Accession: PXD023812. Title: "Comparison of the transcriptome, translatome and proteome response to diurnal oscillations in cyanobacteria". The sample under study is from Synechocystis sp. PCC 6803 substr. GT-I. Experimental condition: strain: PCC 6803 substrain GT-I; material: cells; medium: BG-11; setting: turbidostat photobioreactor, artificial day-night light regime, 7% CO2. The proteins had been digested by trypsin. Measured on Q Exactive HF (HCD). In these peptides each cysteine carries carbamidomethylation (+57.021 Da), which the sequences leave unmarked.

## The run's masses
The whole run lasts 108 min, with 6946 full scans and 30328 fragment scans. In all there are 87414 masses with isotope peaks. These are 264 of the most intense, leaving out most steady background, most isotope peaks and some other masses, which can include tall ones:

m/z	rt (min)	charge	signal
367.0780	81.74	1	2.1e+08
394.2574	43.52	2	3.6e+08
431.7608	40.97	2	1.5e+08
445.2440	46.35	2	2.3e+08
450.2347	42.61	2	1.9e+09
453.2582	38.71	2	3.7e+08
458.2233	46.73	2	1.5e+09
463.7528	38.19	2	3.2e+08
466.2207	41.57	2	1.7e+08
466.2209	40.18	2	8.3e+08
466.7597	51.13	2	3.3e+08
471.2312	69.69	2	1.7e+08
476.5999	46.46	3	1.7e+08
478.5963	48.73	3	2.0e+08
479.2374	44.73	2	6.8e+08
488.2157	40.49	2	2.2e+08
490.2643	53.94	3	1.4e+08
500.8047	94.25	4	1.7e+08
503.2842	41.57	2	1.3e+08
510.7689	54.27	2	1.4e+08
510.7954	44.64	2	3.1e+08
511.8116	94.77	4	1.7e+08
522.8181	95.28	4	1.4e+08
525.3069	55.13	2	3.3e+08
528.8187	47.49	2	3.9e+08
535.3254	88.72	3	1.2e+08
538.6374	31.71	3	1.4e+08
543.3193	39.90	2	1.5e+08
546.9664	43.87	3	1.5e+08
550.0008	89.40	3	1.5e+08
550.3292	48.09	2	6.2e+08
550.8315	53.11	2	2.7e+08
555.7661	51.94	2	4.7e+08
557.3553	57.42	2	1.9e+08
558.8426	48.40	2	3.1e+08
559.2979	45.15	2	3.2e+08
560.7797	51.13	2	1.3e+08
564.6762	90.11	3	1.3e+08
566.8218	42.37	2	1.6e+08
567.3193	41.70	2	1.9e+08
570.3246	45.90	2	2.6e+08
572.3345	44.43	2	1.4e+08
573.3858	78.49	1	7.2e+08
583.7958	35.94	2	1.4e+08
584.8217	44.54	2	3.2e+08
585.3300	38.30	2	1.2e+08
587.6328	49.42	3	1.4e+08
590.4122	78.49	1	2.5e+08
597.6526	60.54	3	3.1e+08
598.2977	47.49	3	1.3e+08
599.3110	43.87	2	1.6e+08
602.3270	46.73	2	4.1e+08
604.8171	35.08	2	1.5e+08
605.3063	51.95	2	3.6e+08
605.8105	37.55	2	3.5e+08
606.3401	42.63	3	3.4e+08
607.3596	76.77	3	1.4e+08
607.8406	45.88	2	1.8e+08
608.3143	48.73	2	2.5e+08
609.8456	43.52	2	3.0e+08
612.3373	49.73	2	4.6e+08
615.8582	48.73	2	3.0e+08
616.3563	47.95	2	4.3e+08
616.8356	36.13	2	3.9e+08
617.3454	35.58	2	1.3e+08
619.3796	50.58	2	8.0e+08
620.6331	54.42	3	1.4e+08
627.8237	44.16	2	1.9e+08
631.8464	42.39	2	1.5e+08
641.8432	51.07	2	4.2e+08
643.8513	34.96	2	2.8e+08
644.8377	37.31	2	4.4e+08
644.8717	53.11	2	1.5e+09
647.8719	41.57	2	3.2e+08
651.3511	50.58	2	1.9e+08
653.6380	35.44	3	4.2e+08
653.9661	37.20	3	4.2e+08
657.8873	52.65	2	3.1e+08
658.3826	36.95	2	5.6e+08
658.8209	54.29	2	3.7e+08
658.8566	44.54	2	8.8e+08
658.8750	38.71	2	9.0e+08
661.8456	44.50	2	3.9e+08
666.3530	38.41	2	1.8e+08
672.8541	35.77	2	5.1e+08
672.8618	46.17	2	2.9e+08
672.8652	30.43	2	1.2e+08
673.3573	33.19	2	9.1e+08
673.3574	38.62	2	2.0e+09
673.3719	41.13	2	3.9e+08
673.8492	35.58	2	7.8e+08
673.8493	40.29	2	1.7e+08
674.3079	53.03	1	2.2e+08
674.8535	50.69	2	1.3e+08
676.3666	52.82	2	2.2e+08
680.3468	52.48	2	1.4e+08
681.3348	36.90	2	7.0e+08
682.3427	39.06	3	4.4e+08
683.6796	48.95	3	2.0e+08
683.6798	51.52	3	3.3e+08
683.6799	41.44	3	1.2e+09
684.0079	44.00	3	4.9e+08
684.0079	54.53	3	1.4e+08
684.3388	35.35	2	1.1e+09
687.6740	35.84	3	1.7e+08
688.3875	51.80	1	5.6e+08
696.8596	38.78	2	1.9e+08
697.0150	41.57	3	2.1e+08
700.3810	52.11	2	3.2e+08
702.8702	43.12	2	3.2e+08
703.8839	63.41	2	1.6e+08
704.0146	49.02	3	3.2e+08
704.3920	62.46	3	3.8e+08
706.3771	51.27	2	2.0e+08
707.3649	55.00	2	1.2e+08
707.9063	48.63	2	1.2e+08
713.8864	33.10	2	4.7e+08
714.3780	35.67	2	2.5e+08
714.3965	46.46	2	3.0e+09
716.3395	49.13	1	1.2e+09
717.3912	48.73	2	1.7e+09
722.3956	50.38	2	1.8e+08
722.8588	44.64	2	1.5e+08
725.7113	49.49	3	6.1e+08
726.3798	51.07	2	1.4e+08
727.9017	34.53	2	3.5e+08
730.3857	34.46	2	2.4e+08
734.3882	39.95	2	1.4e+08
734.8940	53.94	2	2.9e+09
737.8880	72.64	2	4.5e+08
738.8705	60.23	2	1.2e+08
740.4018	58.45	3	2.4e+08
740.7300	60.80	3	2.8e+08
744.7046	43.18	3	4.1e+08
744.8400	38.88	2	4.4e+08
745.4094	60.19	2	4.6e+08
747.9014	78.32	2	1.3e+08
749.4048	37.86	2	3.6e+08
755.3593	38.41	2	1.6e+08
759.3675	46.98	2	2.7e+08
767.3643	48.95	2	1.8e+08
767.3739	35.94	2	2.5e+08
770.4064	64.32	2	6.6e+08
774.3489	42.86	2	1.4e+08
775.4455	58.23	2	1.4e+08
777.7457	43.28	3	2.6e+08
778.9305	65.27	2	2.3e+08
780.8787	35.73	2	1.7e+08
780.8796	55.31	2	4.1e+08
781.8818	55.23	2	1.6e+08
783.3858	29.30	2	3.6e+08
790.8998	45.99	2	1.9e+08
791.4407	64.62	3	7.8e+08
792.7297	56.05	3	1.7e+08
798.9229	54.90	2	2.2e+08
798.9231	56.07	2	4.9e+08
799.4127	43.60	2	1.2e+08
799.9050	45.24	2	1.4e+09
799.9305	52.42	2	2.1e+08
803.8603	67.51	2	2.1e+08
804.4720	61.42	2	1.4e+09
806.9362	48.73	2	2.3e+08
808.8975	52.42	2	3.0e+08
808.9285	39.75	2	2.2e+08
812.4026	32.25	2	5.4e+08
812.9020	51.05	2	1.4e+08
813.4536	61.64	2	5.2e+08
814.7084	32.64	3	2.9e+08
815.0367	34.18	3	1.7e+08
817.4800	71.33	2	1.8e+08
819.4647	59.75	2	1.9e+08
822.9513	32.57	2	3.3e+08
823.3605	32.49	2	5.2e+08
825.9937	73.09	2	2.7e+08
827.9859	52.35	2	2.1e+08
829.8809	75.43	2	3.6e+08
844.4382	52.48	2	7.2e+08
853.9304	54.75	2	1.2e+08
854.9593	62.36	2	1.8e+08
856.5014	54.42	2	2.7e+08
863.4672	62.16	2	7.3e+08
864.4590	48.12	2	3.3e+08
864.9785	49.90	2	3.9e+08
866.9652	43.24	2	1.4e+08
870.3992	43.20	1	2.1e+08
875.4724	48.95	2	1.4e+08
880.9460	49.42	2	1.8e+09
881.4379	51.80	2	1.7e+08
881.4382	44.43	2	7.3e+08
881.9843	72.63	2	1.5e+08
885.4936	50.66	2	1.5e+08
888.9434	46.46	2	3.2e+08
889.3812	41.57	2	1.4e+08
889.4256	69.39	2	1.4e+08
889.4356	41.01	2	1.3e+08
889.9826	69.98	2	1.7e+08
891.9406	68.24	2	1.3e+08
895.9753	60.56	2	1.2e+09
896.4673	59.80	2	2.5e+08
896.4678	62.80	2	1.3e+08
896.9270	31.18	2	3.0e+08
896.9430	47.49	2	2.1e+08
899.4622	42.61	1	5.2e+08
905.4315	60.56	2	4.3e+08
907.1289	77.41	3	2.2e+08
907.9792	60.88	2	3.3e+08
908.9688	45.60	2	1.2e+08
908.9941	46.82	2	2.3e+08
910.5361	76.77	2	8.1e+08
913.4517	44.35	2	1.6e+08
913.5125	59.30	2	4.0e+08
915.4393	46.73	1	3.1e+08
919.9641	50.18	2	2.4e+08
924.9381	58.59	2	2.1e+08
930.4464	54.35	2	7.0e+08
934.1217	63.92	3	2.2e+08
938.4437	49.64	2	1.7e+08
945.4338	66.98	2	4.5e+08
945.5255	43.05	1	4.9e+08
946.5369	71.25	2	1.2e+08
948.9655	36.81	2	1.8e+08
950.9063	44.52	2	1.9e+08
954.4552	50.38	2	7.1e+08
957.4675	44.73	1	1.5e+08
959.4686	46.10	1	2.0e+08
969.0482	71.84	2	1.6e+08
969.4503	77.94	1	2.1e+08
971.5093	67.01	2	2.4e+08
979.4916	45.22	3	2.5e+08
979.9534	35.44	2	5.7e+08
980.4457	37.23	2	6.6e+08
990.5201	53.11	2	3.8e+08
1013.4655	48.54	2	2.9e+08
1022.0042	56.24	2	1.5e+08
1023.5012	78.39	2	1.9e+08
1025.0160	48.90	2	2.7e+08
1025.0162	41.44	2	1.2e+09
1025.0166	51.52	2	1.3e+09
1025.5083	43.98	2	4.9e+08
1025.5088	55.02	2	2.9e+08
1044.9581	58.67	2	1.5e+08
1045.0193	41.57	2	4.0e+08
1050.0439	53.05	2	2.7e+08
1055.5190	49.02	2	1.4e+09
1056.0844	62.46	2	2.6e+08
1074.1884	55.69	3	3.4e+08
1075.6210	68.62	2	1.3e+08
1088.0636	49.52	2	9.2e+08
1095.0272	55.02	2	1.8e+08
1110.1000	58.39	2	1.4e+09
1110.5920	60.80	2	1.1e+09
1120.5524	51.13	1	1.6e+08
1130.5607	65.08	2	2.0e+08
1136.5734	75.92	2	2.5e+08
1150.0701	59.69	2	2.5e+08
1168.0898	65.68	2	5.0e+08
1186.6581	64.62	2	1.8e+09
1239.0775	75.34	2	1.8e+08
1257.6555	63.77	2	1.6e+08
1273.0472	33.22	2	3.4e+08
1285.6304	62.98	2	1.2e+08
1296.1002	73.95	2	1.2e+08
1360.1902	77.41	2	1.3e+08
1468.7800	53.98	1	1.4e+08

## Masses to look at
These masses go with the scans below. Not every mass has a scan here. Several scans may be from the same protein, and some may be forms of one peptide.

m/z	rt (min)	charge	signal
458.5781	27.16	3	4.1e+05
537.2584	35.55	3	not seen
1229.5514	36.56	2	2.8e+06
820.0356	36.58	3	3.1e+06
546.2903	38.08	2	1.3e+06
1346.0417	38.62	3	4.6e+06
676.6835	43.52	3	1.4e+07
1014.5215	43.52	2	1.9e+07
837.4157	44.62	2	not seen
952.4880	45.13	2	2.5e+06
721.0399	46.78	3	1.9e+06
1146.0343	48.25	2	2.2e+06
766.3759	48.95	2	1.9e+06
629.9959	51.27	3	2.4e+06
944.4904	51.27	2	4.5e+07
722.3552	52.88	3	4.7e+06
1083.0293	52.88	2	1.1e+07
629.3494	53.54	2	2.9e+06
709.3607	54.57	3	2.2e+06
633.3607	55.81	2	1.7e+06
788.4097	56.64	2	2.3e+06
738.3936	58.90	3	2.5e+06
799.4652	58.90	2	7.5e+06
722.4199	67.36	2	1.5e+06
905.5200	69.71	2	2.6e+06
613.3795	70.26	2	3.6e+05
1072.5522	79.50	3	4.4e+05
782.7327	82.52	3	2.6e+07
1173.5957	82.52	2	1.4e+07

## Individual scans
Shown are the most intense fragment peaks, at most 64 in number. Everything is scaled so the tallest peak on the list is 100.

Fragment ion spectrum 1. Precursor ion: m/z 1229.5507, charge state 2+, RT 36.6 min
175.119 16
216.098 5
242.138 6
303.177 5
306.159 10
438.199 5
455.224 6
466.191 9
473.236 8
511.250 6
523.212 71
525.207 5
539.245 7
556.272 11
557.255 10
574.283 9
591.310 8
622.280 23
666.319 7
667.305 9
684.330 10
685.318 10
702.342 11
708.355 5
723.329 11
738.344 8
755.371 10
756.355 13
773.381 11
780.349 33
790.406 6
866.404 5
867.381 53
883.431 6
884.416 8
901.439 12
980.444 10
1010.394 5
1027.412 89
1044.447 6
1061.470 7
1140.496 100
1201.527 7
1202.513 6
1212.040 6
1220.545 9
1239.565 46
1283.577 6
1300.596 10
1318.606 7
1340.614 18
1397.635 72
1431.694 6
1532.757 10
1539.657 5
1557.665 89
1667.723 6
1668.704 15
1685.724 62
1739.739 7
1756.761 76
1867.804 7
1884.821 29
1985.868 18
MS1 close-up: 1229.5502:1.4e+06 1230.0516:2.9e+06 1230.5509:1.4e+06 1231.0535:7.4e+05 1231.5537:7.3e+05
Identified fragments: 175.119 y1, 306.159 y2, 466.191 y3, 523.212 y4, 622.280 y5, 723.329 y6, 780.349 y7, 867.381 y8, 1027.412 y9, 1140.496 y10, 1239.565 y11, 1340.614 y12, 1397.635 y13, 1557.665 y14, 1685.724 y15, 1756.761 y16, 1884.821 y17, 1985.868 y18, 473.236 b5, 574.283 b6, 702.342 b7, 773.381 b8, 901.439 b9, 1061.470 b10, 1318.606 b13, 1431.694 b14, 1010.394 y9-NH3, 1539.657 y14-H2O, 1667.723 y15-H2O, 1668.704 y15-NH3, 1739.739 y16-NH3, 1867.804 y17-NH3, 455.224 b5-H2O, 556.272 b6-H2O, 557.255 b6-NH3, 684.330 b7-H2O, 685.318 b7-NH3, 755.371 b8-H2O, 756.355 b8-NH3, 883.431 b9-H2O, 884.416 b9-NH3, 1044.447 b10-NH3, 1201.527 b12-H2O, 1202.513 b12-NH3, 1300.596 b13-H2O, 1220.545 prec-H2O(2+), 216.098 TN internal
Best match: LGSTNTQAQCGTVLCSGTVGCMR
ID confidence: 99%
Source protein: Putative OxPP cycle protein OpcA (opcA, P73720)

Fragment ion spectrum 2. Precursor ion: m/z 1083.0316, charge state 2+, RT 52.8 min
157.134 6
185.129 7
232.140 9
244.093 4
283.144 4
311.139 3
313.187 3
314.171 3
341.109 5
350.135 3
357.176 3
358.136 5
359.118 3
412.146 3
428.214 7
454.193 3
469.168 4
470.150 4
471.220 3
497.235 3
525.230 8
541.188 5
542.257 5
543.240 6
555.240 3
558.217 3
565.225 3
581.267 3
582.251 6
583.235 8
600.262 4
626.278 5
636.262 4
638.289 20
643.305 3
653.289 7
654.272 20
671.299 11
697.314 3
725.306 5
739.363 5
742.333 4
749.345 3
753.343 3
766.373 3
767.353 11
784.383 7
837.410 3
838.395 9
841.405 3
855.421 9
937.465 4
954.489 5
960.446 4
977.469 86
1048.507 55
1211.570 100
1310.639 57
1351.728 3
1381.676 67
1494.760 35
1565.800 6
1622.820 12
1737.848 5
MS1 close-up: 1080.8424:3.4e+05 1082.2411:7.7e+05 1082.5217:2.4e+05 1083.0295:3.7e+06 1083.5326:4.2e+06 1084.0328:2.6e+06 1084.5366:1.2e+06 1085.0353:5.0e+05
Identified fragments: 232.140 y2, 581.267 y5, 638.289 y6, 977.469 y9, 1048.507 y10, 1211.570 y11, 1310.639 y12, 1381.676 y13, 1494.760 y14, 1565.800 y15, 1622.820 y16, 1737.848 y17, 185.129 b2, 314.171 b3, 428.214 b4, 543.240 b5, 600.262 b6, 671.299 b7, 784.383 b8, 855.421 b9, 954.489 b10, 960.446 y9-NH3, 739.363 y14-NH3(2+), 525.230 b5-H2O, 582.251 b6-H2O, 583.235 b6-NH3, 653.289 b7-H2O, 654.272 b7-NH3, 766.373 b8-H2O, 767.353 b8-NH3, 837.410 b9-H2O, 838.395 b9-NH3, 937.465 b10-NH3, 157.134 a2, 643.305 a7, 244.093 EN internal, 313.187 GALA internal, 341.109 END-H2O internal, 350.135 GYE internal, 357.176 LEN internal, 358.136 NDGA internal, 359.118 END internal
Best match: ALENDGALAVYAPLEGGYEGR
ID confidence: 99%
Source protein: NAD(P)H-quinone oxidoreductase subunit N (ndhN, P74069)

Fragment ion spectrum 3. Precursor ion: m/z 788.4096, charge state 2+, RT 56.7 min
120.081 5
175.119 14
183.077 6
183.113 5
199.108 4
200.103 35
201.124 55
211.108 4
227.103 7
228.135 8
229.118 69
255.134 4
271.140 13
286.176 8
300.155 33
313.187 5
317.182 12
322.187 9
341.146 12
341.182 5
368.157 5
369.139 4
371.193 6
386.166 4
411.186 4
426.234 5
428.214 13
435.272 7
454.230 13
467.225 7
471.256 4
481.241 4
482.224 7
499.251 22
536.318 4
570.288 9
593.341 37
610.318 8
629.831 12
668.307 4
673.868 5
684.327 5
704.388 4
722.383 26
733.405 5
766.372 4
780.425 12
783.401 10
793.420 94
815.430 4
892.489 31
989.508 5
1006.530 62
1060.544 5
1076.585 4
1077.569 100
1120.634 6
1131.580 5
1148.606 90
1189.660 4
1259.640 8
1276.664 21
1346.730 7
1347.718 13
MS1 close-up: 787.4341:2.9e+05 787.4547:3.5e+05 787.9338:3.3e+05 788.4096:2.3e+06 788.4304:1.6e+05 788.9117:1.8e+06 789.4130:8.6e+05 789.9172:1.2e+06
Identified fragments: 175.119 y1, 322.187 y2, 435.272 y3, 536.318 y4, 593.341 y5, 722.383 y6, 793.420 y7, 892.489 y8, 1006.530 y9, 1077.569 y10, 1148.606 y11, 1276.664 y12, 229.118 b2, 300.155 b3, 428.214 b4, 499.251 b5, 570.288 b6, 684.327 b7, 783.401 b8, 989.508 y9-NH3, 1060.544 y10-NH3, 1131.580 y11-NH3, 1259.640 y12-NH3, 629.831 y12-H2O(2+), 211.108 b2-H2O, 411.186 b4-NH3, 481.241 b5-H2O, 482.224 b5-NH3, 766.372 b8-NH3, 201.124 a2, 471.256 a5, 200.103 AQ internal, 271.140 AQA internal, 313.187 LAQ internal, 120.081 imm F
Best match: DLAQAANVAEGTLFR
ID confidence: 99%
Source protein: Sll1286 protein (sll1286, P73186)
Another precursor seems to contribute: INPENILAVTFTNK [z=2] - 228.135 b2, 454.230 b4, 610.318 y5, 780.425 y7, 1120.634 y10, 1346.730 y12

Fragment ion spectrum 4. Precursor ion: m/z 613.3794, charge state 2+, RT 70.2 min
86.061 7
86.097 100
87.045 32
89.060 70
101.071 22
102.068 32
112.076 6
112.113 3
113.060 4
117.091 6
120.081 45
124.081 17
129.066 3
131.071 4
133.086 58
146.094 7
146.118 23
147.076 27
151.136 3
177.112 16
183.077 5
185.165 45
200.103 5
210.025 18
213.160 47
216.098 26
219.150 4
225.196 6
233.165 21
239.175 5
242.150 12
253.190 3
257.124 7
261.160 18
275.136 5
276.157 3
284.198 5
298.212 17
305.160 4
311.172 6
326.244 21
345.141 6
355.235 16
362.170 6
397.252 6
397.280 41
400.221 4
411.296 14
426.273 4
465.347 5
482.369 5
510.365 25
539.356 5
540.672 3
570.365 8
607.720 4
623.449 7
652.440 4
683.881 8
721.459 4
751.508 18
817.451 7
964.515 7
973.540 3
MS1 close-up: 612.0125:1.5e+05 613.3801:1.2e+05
Identified fragments: 147.076 y2, 275.136 y3, 362.170 y4, 213.160 b2, 326.244 b3, 397.280 b4, 510.365 b5, 623.449 b6, 751.508 b7, 129.066 y2-H2O, 257.124 y3-H2O, 345.141 y4-NH3, 185.165 a2, 482.369 a5, 284.198 VLA internal, 298.212 LAI internal, 355.235 ILQ internal, 400.221 LSQA internal, 411.296 LAIL internal, 426.273 AILQ internal, 86.097 imm L/I, 101.071 imm Q
Best match: IVLAILQLSQAG
ID confidence: 99%
Source protein: Putative OxPP cycle protein OpcA (opcA, P73720)

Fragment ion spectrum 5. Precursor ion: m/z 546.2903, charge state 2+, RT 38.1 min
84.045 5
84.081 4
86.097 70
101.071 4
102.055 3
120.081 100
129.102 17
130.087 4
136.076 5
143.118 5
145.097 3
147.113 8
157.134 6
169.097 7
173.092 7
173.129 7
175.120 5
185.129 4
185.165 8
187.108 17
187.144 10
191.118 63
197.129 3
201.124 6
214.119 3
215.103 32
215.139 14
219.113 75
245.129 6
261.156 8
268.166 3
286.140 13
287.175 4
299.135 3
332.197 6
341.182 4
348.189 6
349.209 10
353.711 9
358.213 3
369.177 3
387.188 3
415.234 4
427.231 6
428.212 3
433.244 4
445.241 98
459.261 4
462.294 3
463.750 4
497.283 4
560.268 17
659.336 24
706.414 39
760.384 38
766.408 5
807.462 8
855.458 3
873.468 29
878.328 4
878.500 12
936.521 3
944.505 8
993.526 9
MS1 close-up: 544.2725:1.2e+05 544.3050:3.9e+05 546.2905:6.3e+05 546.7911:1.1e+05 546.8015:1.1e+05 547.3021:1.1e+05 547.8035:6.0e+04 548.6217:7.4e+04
Identified fragments: 147.113 y1, 261.156 y2, 348.189 y3, 445.241 y4, 560.268 y5, 659.336 y6, 760.384 y7, 873.468 y8, 944.505 y9, 219.113 b2, 332.197 b3, 433.244 b4, 129.102 y1-H2O, 130.087 y1-NH3, 427.231 y4-H2O, 428.212 y4-NH3, 855.458 y8-H2O, 463.750 y9-H2O(2+), 415.234 b4-H2O, 191.118 a2, 157.134 AL-CO internal, 173.129 TV-CO internal, 185.129 AL internal, 187.108 VD-CO internal, 187.144 LT-CO internal, 197.129 LT-H2O internal, 201.124 TV internal, 215.103 VD internal, 215.139 LT internal, 299.135 PSN internal, 84.081 imm K-NH3, 86.097 imm L/I, 120.081 imm F
Best match: FALTVDPSNK
ID confidence: 99%
Source protein: Hydroxyacylglutathione hydrolase (gloB, P72933)

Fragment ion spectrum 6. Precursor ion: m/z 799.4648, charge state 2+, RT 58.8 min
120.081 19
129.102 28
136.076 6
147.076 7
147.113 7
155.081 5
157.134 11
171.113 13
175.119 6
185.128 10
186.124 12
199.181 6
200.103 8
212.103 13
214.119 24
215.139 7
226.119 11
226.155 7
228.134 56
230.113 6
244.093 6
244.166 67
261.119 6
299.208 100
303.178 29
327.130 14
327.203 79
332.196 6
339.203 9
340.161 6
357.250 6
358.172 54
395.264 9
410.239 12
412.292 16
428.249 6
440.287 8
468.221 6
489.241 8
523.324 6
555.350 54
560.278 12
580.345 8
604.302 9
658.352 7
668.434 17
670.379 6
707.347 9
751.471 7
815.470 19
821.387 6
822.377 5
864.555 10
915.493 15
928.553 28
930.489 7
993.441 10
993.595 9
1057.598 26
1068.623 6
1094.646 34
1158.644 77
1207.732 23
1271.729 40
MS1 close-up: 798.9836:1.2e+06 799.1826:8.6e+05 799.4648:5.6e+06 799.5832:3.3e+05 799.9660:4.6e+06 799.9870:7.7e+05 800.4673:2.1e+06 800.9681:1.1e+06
Identified fragments: 147.113 y1, 244.166 y2, 357.250 y3, 555.350 y5, 668.434 y6, 815.470 y7, 928.553 y8, 1057.598 y9, 1158.644 y10, 1271.729 y11, 171.113 b2, 228.134 b3, 327.203 b4, 440.287 b5, 670.379 b7, 930.489 b9, 129.102 y1-H2O, 226.155 y2-H2O, 751.471 y7-CH4SO, 864.555 y8-CH4SO, 993.595 y9-CH4SO, 1094.646 y10-CH4SO, 1207.732 y11-CH4SO, 523.324 b6-H2O, 299.208 a4, 412.292 a5, 214.119 GGV internal, 215.139 IT internal
Best match: IGGVITELM(+15.99)LPTLPK
ID confidence: 99%
Source protein: Putative OxPP cycle protein OpcA (opcA, P73720)

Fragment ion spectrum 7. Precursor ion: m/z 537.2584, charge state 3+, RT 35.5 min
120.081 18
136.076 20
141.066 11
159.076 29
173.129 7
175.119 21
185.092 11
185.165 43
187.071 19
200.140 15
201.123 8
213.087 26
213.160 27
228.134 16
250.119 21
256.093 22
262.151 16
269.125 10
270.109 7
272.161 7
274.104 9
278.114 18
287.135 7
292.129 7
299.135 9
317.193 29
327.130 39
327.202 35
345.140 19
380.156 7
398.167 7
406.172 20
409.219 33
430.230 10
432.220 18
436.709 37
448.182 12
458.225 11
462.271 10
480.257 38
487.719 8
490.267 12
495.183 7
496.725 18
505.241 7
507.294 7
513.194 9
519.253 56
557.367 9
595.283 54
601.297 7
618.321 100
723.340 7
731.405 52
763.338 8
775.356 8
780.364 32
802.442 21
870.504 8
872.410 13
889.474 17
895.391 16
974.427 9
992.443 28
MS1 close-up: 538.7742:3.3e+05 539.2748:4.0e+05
Identified fragments: 175.119 y1, 262.151 y2, 409.219 y3, 480.257 y4, 595.283 y5, 723.340 y6, 780.364 y7, 895.391 y8, 992.443 y9, 496.725 y9(2+), 213.160 b2, 327.202 b3, 490.267 b4, 618.321 b5, 763.338 y7-NH3, 974.427 y9-H2O, 487.719 y9-H2O(2+), 601.297 b5-NH3, 185.165 a2, 462.271 a4, 159.076 DA-CO internal, 185.092 PD-CO internal, 187.071 DA internal, 200.140 IN-CO internal, 213.087 PD internal, 228.134 IN internal, 250.119 NY-CO internal, 270.109 PDG internal, 278.114 NY internal, 292.129 YQ internal, 398.167 QPDG internal, 406.172 NYQ internal, 513.194 PDGQD internal, 519.253 INYQ internal, 120.081 imm F, 136.076 imm Y
Best match: VINYQPDGQDAFSR
ID confidence: 99%
Source protein: Slr1624 protein (slr1624, P74339)

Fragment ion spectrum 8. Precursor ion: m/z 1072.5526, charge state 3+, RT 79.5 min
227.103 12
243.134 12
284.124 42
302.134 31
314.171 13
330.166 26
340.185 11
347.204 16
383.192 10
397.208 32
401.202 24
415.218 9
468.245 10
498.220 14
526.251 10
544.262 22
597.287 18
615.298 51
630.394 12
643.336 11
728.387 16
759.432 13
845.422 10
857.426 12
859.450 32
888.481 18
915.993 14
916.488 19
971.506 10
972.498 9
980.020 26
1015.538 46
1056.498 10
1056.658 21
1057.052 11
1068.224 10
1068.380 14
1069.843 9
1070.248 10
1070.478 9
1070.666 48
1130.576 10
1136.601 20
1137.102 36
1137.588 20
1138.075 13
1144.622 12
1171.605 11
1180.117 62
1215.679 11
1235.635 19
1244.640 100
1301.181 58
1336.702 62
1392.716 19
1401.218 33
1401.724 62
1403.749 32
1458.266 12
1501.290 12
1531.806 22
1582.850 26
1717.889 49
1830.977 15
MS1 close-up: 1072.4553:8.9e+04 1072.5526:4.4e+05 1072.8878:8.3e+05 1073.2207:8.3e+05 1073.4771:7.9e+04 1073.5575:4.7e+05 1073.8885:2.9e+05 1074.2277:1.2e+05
Identified fragments: 347.204 y3, 630.394 y6, 759.432 y7, 888.481 y8, 1215.679 y11, 1403.749 y13, 1531.806 y14, 1717.889 y15, 859.450 y15(2+), 1830.977 y16, 915.993 y16(2+), 980.020 y17(2+), 1015.538 y18(2+), 1136.601 y20(2+), 1180.117 y21(2+), 1244.640 y22(2+), 1301.181 y23(2+), 1336.702 y24(2+), 1401.218 y25(2+), 1501.290 y27(2+), 302.134 b3, 415.218 b4, 544.262 b5, 615.298 b6, 728.387 b7, 857.426 b8, 643.336 y12-NH3(2+), 971.506 y17-NH3(2+), 1171.605 y21-NH3(2+), 1235.635 y22-H2O(2+), 1392.716 y25-NH3(2+), 284.124 b3-H2O, 397.208 b4-H2O, 526.251 b5-H2O, 597.287 b6-H2O, 243.134 LE internal, 314.171 LEA internal, 330.166 SLE internal, 401.202 SLEA internal, 916.488 y16(2+) isotope, 1137.102 y20(2+) isotope, 1401.724 y25(2+) isotope
Best match: DVSLEAIESELAQIWQTSAQKEEGLIATR
ID confidence: 99%
Source protein: Putative OxPP cycle protein OpcA (opcA, P73720)

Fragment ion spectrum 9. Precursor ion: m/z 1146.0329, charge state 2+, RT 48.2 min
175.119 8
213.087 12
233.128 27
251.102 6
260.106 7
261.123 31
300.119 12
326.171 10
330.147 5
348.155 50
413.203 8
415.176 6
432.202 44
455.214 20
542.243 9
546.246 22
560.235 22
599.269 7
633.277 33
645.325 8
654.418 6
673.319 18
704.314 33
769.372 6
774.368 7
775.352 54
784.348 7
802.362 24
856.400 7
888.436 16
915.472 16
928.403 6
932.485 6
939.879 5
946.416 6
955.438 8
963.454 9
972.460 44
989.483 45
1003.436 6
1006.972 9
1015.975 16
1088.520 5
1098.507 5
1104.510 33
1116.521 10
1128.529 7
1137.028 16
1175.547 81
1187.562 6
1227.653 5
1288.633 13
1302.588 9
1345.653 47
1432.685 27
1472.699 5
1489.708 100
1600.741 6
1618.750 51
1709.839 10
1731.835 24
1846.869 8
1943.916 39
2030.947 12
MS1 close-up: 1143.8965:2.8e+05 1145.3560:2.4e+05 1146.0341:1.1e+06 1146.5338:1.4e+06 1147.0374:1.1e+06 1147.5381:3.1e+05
Identified fragments: 175.119 y1, 432.202 y3, 546.246 y4, 633.277 y5, 704.314 y6, 775.352 y7, 888.436 y8, 989.483 y9, 1104.510 y10, 1175.547 y11, 1288.633 y12, 1345.653 y13, 1432.685 y14, 1489.708 y15, 1618.750 y16, 1731.835 y17, 1846.869 y18, 1943.916 y19, 972.460 y19(2+), 2030.947 y20, 1015.975 y20(2+), 261.123 b2, 348.155 b3, 560.235 b5, 673.319 b6, 802.362 b7, 946.416 b9, 1003.436 b10, 1116.521 b11, 1187.562 b12, 1302.588 b13, 415.176 y3-NH3, 1600.741 y16-H2O, 963.454 y19-H2O(2+), 1006.972 y20-H2O(2+), 330.147 b3-H2O, 784.348 b7-H2O, 928.403 b9-H2O, 1098.507 b11-H2O, 233.128 a2, 645.325 a6, 774.368 a7, 1088.520 a11, 1137.028 prec-H2O(2+), 213.087 PD internal, 251.102 YS internal, 300.119 SPD internal, 326.171 PDL internal, 413.203 SPDL internal, 455.214 PDLE internal, 599.269 PDLEGS internal
Best match: PYSPDLEGSGIADTIAASNPCR
ID confidence: 99%
Source protein: Putative OxPP cycle protein OpcA (opcA, P73720)

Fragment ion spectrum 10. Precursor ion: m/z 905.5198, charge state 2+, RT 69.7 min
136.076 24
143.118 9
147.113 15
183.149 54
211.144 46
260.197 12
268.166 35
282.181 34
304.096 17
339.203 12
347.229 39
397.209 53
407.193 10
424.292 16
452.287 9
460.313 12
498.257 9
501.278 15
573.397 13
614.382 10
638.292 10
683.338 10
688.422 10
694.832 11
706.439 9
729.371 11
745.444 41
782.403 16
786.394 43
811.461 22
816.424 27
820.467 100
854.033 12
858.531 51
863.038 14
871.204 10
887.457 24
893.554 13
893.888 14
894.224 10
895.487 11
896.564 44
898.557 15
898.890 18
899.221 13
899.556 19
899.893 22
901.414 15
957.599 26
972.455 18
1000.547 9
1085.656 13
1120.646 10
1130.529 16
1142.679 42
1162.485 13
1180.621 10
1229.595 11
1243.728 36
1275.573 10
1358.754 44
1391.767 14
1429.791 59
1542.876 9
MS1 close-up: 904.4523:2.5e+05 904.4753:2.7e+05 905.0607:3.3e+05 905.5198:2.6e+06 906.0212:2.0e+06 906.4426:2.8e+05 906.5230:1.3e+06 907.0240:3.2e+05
Identified fragments: 147.113 y1, 260.197 y2, 347.229 y3, 460.313 y4, 573.397 y5, 688.422 y6, 745.444 y7, 858.531 y8, 957.599 y9, 1085.656 y10, 1142.679 y11, 1243.728 y12, 1358.754 y13, 1429.791 y14, 1542.876 y15, 820.467 y16(2+), 268.166 b3, 452.287 b5, 811.461 y16-H2O(2+), 143.118 a2, 424.292 a5, 183.149 LP-CO internal, 211.144 LP internal, 282.181 PLA internal, 397.209 PLAD internal, 498.257 PLADT internal
Best match: GLPLADTGQVLGDLISLK
ID confidence: 99%
Source protein: Putative OxPP cycle protein OpcA (opcA, P73720)

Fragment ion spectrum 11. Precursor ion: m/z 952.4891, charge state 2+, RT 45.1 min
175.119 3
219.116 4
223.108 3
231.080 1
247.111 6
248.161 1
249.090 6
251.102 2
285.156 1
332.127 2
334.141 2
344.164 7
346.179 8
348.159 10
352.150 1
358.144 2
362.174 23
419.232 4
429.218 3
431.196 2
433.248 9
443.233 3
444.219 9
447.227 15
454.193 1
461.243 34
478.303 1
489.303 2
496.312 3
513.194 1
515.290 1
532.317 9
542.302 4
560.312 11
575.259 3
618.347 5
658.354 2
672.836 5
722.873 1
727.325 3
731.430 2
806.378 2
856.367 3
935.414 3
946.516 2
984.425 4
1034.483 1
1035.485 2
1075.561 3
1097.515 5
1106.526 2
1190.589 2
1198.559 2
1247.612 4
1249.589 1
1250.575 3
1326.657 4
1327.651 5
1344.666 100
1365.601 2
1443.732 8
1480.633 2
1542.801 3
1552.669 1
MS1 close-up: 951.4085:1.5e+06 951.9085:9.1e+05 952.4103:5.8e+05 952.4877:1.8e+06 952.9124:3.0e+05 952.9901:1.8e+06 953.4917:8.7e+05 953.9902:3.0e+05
Identified fragments: 248.161 y2, 489.303 y4, 618.347 y5, 731.430 y6, 946.516 y8, 1075.561 y9, 1190.589 y10, 1247.612 y11, 1344.666 y12, 672.836 y12(2+), 1443.732 y13, 1542.801 y14, 362.174 b3, 461.243 b4, 560.312 b5, 1326.657 y12-H2O, 344.164 b3-H2O, 443.233 b4-H2O, 496.312 b5-CH4SO, 542.302 b5-H2O, 433.248 a4, 532.317 a5, 219.116 M(+15.99)V-CO internal, 231.080 TM(+15.99)-H2O internal, 247.111 M(+15.99)V internal, 249.090 TM(+15.99) internal, 346.179 M(+15.99)VV internal, 348.159 TM(+15.99)V internal, 447.227 TM(+15.99)VV internal, 513.194 PGDEN internal, 1327.651 y12-H2O isotope
Best match: ITM(+15.99)VVPGDENTIEQLTK
ID confidence: 99%
Source protein: Acetolactate synthase small subunit (ilvH, Q55141)

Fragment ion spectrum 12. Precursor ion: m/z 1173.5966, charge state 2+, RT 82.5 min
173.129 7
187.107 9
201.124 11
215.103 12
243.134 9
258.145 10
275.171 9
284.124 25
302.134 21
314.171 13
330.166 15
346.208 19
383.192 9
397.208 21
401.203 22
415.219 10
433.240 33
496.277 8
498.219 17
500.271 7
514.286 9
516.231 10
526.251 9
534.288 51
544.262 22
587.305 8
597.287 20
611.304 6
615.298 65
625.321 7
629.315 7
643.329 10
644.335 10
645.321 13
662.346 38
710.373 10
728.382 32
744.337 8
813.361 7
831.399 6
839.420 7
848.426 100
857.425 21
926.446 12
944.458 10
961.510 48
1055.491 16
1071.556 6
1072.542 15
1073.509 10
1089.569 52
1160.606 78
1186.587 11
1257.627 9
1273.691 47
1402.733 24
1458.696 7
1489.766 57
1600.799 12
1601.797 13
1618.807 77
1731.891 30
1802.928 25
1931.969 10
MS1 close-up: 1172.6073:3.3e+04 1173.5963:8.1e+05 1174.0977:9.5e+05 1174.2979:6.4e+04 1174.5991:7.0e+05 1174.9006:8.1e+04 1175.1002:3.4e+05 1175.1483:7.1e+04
Relative to scan 8, this peptide measures about 869.46 Da lighter. Shared peaks include scan 8's b3, b4, b5, b6, b7 and b8. Shifted by that mass: that scan's y13 to 534.288 (y5 here), y14 to 662.346 (y6 here), y15 to 848.426 (y7 here), y16 to 961.510 (y8 here).
Identified fragments: 275.171 y2, 346.208 y3, 433.240 y4, 534.288 y5, 662.346 y6, 848.426 y7, 961.510 y8, 1089.569 y9, 1160.606 y10, 1273.691 y11, 1402.733 y12, 1489.766 y13, 1618.807 y14, 1731.891 y15, 1802.928 y16, 1931.969 y17, 215.103 b2, 302.134 b3, 415.219 b4, 544.262 b5, 615.298 b6, 728.382 b7, 857.425 b8, 944.458 b9, 1073.509 b10, 1186.587 b11, 1257.627 b12, 258.145 y2-NH3, 644.335 y6-H2O, 645.321 y6-NH3, 831.399 y7-NH3, 1071.556 y9-H2O, 1072.542 y9-NH3, 1600.799 y14-H2O, 284.124 b3-H2O, 397.208 b4-H2O, 526.251 b5-H2O, 597.287 b6-H2O, 710.373 b7-H2O, 839.420 b8-H2O, 926.446 b9-H2O, 1055.491 b10-H2O, 187.107 a2, 587.305 a6, 173.129 SL-CO internal, 201.124 SL internal, 243.134 LE internal, 314.171 LEA internal, 330.166 SLE internal, 401.203 SLEA internal, 1601.797 y14-H2O isotope
Best match: DVSLEAIESELAQIWQTSAQK
ID confidence: 99%
Source protein: Putative OxPP cycle protein OpcA (opcA, P73720)

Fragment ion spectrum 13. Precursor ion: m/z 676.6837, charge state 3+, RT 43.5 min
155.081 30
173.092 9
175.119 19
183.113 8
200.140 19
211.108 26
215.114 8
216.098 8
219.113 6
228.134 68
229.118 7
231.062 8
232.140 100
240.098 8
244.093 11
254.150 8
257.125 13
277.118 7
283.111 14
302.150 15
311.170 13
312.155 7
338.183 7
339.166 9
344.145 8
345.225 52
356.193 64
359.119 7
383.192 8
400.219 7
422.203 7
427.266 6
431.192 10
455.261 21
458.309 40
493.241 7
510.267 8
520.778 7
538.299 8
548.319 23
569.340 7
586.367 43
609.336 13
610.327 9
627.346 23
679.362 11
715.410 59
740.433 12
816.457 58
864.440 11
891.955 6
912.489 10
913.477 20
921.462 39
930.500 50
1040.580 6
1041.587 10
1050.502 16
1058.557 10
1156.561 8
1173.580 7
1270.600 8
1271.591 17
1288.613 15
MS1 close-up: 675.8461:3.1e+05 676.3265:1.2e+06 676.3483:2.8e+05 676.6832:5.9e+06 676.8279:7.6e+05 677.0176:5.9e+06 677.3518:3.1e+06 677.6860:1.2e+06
Identified fragments: 175.119 y1, 232.140 y2, 345.225 y3, 458.309 y4, 586.367 y5, 715.410 y6, 816.457 y7, 930.500 y8, 1058.557 y9, 1173.580 y10, 1288.613 y11, 228.134 b2, 356.193 b3, 455.261 b4, 627.346 b6, 740.433 b7, 215.114 y2-NH3, 569.340 y5-NH3, 400.219 y7-NH3(2+), 912.489 y8-H2O, 913.477 y8-NH3, 520.778 y9-H2O(2+), 1156.561 y10-NH3, 1270.600 y11-H2O, 1271.591 y11-NH3, 891.955 y16-H2O(2+), 211.108 b2-NH3, 338.183 b3-H2O, 339.166 b3-NH3, 538.299 b5-H2O, 609.336 b6-H2O, 200.140 a2, 427.266 a4, 155.081 TA-H2O internal, 173.092 TA internal, 216.098 NT internal, 229.118 LD internal, 231.062 DD internal, 244.093 DQ internal, 257.125 QQ internal, 344.145 LDD internal, 359.119 DDQ internal
Best match: VQQVTALDDQNTEQLLGR
ID confidence: 99%
Source protein: Putative OxPP cycle protein OpcA (opcA, P73720)

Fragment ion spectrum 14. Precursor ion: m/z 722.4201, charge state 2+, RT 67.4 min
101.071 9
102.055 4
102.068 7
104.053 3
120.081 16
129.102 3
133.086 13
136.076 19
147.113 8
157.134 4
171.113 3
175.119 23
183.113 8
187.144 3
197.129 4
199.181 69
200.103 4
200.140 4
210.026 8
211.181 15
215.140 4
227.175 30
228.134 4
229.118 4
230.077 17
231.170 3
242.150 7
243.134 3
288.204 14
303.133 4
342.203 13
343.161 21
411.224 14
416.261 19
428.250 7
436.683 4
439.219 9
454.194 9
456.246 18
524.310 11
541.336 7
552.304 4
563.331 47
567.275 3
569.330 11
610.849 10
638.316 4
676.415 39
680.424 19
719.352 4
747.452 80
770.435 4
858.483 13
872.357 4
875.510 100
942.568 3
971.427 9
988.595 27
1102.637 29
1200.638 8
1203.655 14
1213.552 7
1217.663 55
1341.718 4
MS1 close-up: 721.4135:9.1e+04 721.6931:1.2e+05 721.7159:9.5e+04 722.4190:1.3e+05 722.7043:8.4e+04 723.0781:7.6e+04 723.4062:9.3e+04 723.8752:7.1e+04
Identified fragments: 175.119 y1, 288.204 y2, 416.261 y3, 563.331 y4, 676.415 y5, 747.452 y6, 875.510 y7, 988.595 y8, 1102.637 y9, 1217.663 y10, 227.175 b2, 342.203 b3, 456.246 b4, 569.330 b5, 858.483 y7-NH3, 1200.638 y10-NH3, 439.219 b4-NH3, 552.304 b5-NH3, 199.181 a2, 428.250 a4, 541.336 a5, 200.103 QA internal, 200.140 NL-CO internal, 228.134 NL internal, 229.118 LD internal, 230.077 DN internal, 242.150 LQ internal, 343.161 LDN internal, 101.071 imm Q, 120.081 imm F
Best match: LLDNLQALFQLR
ID confidence: 99%
Source protein: Circadian input-output histidine kinase CikA (sll1228, P74015)

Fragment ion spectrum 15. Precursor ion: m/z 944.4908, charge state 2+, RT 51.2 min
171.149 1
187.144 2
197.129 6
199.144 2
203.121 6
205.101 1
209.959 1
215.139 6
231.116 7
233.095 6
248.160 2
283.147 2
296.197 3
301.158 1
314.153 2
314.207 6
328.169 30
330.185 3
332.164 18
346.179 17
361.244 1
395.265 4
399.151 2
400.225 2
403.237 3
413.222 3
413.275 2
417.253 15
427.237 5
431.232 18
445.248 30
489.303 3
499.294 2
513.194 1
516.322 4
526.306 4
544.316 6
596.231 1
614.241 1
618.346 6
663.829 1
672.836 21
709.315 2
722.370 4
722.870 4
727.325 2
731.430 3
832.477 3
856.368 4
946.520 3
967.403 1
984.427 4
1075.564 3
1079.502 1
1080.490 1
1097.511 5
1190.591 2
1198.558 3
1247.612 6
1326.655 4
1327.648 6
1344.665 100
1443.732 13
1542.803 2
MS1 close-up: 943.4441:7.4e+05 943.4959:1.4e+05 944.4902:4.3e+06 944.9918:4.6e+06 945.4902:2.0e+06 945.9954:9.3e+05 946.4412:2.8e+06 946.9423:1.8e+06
Relative to scan 11, this peptide measures about 16.00 Da lighter. Shared peaks include scan 11's y8, y9, y10, y11, y12, y12(2+), y13 and y14. Moved by the same mass: scan 11's b3 to 346.179, b4 to 445.248, b5 to 544.316.
Identified fragments: 248.160 y2, 361.244 y3, 489.303 y4, 618.346 y5, 731.430 y6, 832.477 y7, 946.520 y8, 1075.564 y9, 1190.591 y10, 1247.612 y11, 1344.665 y12, 672.836 y12(2+), 1443.732 y13, 722.370 y13(2+), 1542.803 y14, 215.139 b2, 346.179 b3, 445.248 b4, 544.316 b5, 1326.655 y12-H2O, 1327.648 y12-NH3, 663.829 y12-H2O(2+), 197.129 b2-H2O, 328.169 b3-H2O, 427.237 b4-H2O, 526.306 b5-H2O, 187.144 a2, 417.253 a4, 516.322 a5, 171.149 VV-CO internal, 199.144 VV internal, 203.121 MV-CO internal, 205.101 TM-CO internal, 231.116 MV internal, 233.095 TM internal, 296.197 VVP internal, 314.153 TMV-H2O internal, 330.185 MVV internal, 332.164 TMV internal, 399.151 PGDE internal, 431.232 TMVV internal, 513.194 PGDEN internal, 614.241 PGDENT internal, 722.870 y13(2+) isotope
Best match: ITMVVPGDENTIEQLTK
ID confidence: 99%
Source protein: Acetolactate synthase small subunit (ilvH, Q55141)

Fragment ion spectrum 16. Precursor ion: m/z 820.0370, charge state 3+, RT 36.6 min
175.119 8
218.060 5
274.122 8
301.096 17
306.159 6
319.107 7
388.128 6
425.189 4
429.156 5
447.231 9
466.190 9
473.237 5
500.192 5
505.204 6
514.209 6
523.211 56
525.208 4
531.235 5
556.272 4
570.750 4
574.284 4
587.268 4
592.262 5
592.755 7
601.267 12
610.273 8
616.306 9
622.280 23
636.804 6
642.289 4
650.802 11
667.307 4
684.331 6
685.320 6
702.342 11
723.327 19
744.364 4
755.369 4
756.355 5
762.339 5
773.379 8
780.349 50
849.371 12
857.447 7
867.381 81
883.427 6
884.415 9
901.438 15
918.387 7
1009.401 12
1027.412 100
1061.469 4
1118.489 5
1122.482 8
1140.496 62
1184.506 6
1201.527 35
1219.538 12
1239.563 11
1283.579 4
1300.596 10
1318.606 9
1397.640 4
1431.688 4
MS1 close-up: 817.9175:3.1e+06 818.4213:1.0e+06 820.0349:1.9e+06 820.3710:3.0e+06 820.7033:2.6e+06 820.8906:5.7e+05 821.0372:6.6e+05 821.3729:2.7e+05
Same neutral mass as scan 1, in a different charge state and at about the same time. The peaks in common include scan 1's y5, y6, y7, y8, y9, y10, y11 and y13.
Identified fragments: 175.119 y1, 306.159 y2, 466.190 y3, 523.211 y4, 622.280 y5, 723.327 y6, 780.349 y7, 867.381 y8, 1027.412 y9, 514.209 y9(2+), 1140.496 y10, 570.750 y10(2+), 1239.563 y11, 1397.640 y13, 473.237 b5, 574.284 b6, 702.342 b7, 773.379 b8, 901.438 b9, 1061.469 b10, 1118.489 b11, 1219.538 b12, 1318.606 b13, 1431.688 b14, 762.339 y7-H2O, 849.371 y8-H2O, 425.189 y8-H2O(2+), 1009.401 y9-H2O, 505.204 y9-H2O(2+), 1122.482 y10-H2O, 556.272 b6-H2O, 684.331 b7-H2O, 685.320 b7-NH3, 755.369 b8-H2O, 756.355 b8-NH3, 883.427 b9-H2O, 884.415 b9-NH3, 1201.527 b12-H2O, 1300.596 b13-H2O, 218.060 CG internal, 274.122 LC internal, 301.096 CGT-H2O internal, 319.107 CGT internal
Best match: LGSTNTQAQCGTVLCSGTVGCMR
ID confidence: 99%
Source protein: Putative OxPP cycle protein OpcA (opcA, P73720)

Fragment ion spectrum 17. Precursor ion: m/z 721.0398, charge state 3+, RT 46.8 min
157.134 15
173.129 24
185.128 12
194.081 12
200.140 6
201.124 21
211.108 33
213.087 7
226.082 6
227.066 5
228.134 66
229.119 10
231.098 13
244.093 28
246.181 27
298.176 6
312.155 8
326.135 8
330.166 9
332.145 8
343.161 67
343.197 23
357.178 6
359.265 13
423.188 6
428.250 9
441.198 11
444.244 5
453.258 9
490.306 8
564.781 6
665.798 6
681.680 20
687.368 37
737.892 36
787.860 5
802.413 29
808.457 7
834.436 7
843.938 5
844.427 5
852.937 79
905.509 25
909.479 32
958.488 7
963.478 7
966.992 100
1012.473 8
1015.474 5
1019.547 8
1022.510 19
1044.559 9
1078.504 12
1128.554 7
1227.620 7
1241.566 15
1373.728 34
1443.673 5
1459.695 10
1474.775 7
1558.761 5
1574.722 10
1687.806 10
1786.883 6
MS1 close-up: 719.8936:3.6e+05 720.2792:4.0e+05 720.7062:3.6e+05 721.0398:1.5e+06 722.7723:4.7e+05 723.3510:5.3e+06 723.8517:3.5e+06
Identified fragments: 246.181 y2, 359.265 y3, 490.306 y4, 1373.728 y11, 687.368 y11(2+), 1474.775 y12, 737.892 y12(2+), 802.413 y13(2+), 852.937 y14(2+), 909.479 y15(2+), 966.992 y16(2+), 228.134 b2, 343.161 b3, 843.938 y14-H2O(2+), 844.427 y14-NH3(2+), 958.488 y16-NH3(2+), 1022.510 y17-NH3(2+), 211.108 b2-NH3, 326.135 b3-NH3, 200.140 a2, 201.124 DI-CO internal, 213.087 TE-H2O internal, 229.119 DI internal, 231.098 TE internal, 244.093 QD internal, 312.155 DIT-H2O internal, 330.166 DIT internal, 332.145 TET internal, 357.178 QDI internal
Best match: VQDITETPCVERELMLVK as its M+1 isotope
ID confidence: 99%
Source protein: Acetolactate synthase small subunit (ilvH, Q55141)

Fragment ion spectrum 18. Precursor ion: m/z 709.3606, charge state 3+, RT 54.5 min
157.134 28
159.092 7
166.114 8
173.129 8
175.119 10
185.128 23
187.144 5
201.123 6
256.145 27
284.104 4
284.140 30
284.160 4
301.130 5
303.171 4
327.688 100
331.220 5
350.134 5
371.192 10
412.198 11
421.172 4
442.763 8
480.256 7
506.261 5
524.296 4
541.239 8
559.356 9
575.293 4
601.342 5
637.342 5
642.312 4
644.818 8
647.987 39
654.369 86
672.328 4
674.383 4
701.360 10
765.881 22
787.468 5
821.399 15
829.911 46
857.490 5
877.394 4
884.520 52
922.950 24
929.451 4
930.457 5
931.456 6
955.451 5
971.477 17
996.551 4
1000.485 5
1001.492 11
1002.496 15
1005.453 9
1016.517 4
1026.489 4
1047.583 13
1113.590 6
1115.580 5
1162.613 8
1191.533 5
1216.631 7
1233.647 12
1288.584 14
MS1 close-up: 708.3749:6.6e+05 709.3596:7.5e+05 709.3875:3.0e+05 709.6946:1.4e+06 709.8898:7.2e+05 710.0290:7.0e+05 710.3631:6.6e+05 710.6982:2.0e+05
Identified fragments: 175.119 y1, 331.220 y2, 166.114 y2(2+), 654.369 y5, 327.688 y5(2+), 644.818 y11(2+), 701.360 y12(2+), 765.881 y13(2+), 829.911 y14(2+), 922.950 y15(2+), 971.477 y16(2+), 647.987 y16(3+), 185.128 b2, 637.342 y5-NH3, 821.399 y14-NH3(2+), 157.134 a2, 256.145 PW-CO internal, 284.140 PW internal, 371.192 QEL internal, 412.198 PWQ internal, 480.256 PPER internal, 541.239 PWQE internal, 159.092 imm W
Best match: LAPWQELTAEAFDPPERR
ID confidence: 99%
Source protein: Putative OxPP cycle protein OpcA (opcA, P73720)

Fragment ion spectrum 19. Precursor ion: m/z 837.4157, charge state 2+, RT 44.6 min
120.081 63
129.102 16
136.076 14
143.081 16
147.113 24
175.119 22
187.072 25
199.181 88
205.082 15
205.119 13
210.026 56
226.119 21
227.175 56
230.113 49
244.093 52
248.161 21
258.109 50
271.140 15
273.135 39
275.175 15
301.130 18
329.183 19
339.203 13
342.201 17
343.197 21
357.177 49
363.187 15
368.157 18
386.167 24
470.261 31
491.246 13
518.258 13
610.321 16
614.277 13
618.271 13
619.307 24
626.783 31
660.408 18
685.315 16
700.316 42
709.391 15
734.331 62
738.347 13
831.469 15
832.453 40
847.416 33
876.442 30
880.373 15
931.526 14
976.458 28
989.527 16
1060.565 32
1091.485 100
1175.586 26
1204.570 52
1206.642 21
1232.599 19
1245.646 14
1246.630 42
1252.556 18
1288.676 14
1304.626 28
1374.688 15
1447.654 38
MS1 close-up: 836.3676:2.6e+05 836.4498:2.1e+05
Identified fragments: 147.113 y1, 248.161 y2, 363.187 y3, 491.246 y4, 619.307 y5, 734.331 y6, 847.416 y7, 976.458 y8, 1091.485 y9, 1204.570 y10, 1447.654 y12, 227.175 b2, 342.201 b3, 470.261 b4, 129.102 y1-H2O, 199.181 a2, 357.177 LDQ internal
Best match: LLDQLDEIDQQDTK
ID confidence: 99%
Source protein: Sll1062 protein (sll1062, P72635)

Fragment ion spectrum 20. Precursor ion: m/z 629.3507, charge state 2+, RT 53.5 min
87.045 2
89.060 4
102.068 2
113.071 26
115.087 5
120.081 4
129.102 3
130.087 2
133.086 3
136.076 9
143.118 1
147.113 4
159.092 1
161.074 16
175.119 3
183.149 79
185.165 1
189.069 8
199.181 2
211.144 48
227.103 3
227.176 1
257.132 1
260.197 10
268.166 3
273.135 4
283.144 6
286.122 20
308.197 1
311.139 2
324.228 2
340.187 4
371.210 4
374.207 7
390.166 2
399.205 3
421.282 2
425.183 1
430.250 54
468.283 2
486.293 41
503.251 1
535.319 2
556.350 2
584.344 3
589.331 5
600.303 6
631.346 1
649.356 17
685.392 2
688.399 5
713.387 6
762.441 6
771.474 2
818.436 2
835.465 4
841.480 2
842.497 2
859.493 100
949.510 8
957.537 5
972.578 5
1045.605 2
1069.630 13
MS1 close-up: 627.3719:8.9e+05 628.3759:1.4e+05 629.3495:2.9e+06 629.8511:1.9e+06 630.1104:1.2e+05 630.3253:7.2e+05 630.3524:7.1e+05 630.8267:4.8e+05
Identified fragments: 147.113 y1, 260.197 y2, 486.293 y4, 649.356 y5, 762.441 y6, 859.493 y7, 430.250 y7(2+), 972.578 y8, 1069.630 y9, 535.319 y9(2+), 189.069 b2, 286.122 b3, 399.205 b4, 129.102 y1-H2O, 130.087 y1-NH3, 468.283 y4-H2O, 631.346 y5-H2O, 841.480 y7-H2O, 161.074 a2, 371.210 a4, 183.149 PL-CO internal, 211.144 PL internal, 227.103 PE internal, 308.197 PLP internal, 324.228 LPL internal, 340.187 PEL internal, 374.207 PLY internal, 390.166 YPE internal, 421.282 PLPL internal, 503.251 LYPE internal, 584.344 PLPLY internal, 600.303 PLYPE internal, 713.387 PLYPEL internal, 136.076 imm Y
Best match: GMPLPLYPELK
ID confidence: 99%
Source protein: Slr0384 protein (slr0384, Q55598)

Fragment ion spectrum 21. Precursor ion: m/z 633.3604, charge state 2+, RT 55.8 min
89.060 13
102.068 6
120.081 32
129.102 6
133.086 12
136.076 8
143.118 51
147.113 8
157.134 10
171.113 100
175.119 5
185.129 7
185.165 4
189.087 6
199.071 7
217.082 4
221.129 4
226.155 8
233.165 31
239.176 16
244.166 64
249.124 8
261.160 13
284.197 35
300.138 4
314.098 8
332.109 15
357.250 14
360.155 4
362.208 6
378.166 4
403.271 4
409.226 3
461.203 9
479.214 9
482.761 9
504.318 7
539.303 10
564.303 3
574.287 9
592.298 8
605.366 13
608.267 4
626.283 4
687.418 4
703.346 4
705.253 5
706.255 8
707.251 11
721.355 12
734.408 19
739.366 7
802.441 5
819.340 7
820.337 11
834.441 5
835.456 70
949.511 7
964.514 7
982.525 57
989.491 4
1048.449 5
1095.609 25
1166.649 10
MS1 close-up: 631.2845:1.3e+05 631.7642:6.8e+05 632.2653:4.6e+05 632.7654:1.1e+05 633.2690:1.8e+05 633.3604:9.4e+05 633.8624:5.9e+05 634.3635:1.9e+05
Identified fragments: 147.113 y1, 244.166 y2, 357.250 y3, 504.318 y4, 605.366 y5, 734.408 y6, 835.456 y7, 982.525 y8, 1095.609 y9, 1166.649 y10, 171.113 b2, 284.197 b3, 129.102 y1-H2O, 226.155 y2-H2O, 409.226 y7-H2O(2+), 964.514 y8-H2O, 482.761 y8-H2O(2+), 539.303 y9-H2O(2+), 143.118 a2, 157.134 AL-CO internal, 185.129 AL internal, 221.129 FT-CO internal, 233.165 LF-CO internal, 249.124 FT internal, 261.160 LF internal, 360.155 FTE-H2O internal, 362.208 LFT internal, 378.166 FTE internal, 479.214 FTET internal, 120.081 imm F
Best match: VALFTETFLPK
ID confidence: 99%
Source protein: Slr0384 protein (slr0384, Q55598)

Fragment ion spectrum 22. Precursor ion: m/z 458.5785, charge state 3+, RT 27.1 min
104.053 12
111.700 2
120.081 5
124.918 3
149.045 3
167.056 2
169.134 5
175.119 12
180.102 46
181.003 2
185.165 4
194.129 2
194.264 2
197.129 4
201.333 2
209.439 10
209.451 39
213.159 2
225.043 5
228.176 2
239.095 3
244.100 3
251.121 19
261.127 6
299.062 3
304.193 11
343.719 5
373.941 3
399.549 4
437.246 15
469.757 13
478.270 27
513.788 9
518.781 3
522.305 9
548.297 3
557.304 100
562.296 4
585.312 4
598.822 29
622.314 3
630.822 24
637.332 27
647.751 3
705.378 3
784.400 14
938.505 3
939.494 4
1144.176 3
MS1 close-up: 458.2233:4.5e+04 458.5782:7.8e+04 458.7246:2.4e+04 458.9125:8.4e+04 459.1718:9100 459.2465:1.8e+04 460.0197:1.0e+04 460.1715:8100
Identified fragments: 175.119 y1, 343.719 y5(2+), 478.270 y8(2+), 513.788 y9(2+), 557.304 y10(2+), 630.822 y11(2+), 261.127 b2, 938.505 y8-NH3, 469.757 y8-NH3(2+), 548.297 y10-H2O(2+), 598.822 y11-CH4SO(2+), 622.314 y11-NH3(2+), 197.129 b2-CH4SO, 437.246 prec-CH4SO(3+), 104.053 imm M
Best match: LM(+15.99)SAPGDRELLR
ID confidence: 99%
Source protein: Slr0384 protein (slr0384, Q55598)

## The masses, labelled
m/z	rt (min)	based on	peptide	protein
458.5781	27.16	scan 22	LM(+15.99)SAPGDRELLR	Slr0384 protein (Q55598)
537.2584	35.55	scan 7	VINYQPDGQDAFSR	Slr1624 protein (P74339)
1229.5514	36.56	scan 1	LGSTNTQAQCGTVLCSGTVGCMR	opcA
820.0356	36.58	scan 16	LGSTNTQAQCGTVLCSGTVGCMR	opcA
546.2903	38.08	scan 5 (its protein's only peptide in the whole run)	FALTVDPSNK	gloB (rests on one peptide)
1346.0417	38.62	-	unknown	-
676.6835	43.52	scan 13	VQQVTALDDQNTEQLLGR	opcA
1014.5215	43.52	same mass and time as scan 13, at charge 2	VQQVTALDDQNTEQLLGR	opcA
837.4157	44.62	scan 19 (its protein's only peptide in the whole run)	LLDQLDEIDQQDTK	Sll1062 protein (P72635) (rests on one peptide)
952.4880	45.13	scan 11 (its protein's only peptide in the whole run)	ITM(+15.99)VVPGDENTIEQLTK	ilvH (rests on one peptide)
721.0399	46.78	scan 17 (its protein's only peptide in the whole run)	VQDITETPCVERELMLVK as its M+1 isotope	ilvH (rests on one peptide)
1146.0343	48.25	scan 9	PYSPDLEGSGIADTIAASNPCR	opcA
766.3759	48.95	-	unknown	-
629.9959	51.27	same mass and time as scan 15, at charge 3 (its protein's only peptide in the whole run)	ITMVVPGDENTIEQLTK	ilvH (rests on one peptide)
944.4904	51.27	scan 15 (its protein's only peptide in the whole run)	ITMVVPGDENTIEQLTK	ilvH (rests on one peptide)
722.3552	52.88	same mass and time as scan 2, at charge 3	ALENDGALAVYAPLEGGYEGR	ndhN
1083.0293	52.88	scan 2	ALENDGALAVYAPLEGGYEGR	ndhN
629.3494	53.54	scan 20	GMPLPLYPELK	Slr0384 protein (Q55598)
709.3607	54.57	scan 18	LAPWQELTAEAFDPPERR	opcA
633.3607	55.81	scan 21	VALFTETFLPK	Slr0384 protein (Q55598)
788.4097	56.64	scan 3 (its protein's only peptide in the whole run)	DLAQAANVAEGTLFR	Sll1286 protein (P73186) (rests on one peptide)
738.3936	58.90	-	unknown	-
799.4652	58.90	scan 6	IGGVITELM(+15.99)LPTLPK	opcA
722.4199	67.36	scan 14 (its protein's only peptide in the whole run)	LLDNLQALFQLR	Circadian input-output histidine kinase CikA (P74015) (rests on one peptide)
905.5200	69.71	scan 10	GLPLADTGQVLGDLISLK	opcA
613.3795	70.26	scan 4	IVLAILQLSQAG	opcA
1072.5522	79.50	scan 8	DVSLEAIESELAQIWQTSAQKEEGLIATR	opcA
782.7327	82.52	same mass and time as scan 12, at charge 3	DVSLEAIESELAQIWQTSAQK	opcA
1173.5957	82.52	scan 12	DVSLEAIESELAQIWQTSAQK	opcA

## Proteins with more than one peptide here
- Scans 1, 4, 6, 8, 9, 10, 12, 13, 16 and 18: 9 peptides of Putative OxPP cycle protein OpcA (opcA, P73720). These scans cover residues 35-63, 149-170, 220-234, 294-311, 378-418, 430-447 and 464-475 of its 475 residues.
- Scans 11, 15 and 17: 2 peptides of Acetolactate synthase small subunit (ilvH, Q55141). These scans cover residues 46-62 and 73-90 of its 172 residues.
- Scans 20, 21 and 22: 3 peptides of Slr0384 protein (slr0384, Q55598). These scans cover residues 34-44, 88-98 and 361-372 of its 409 residues.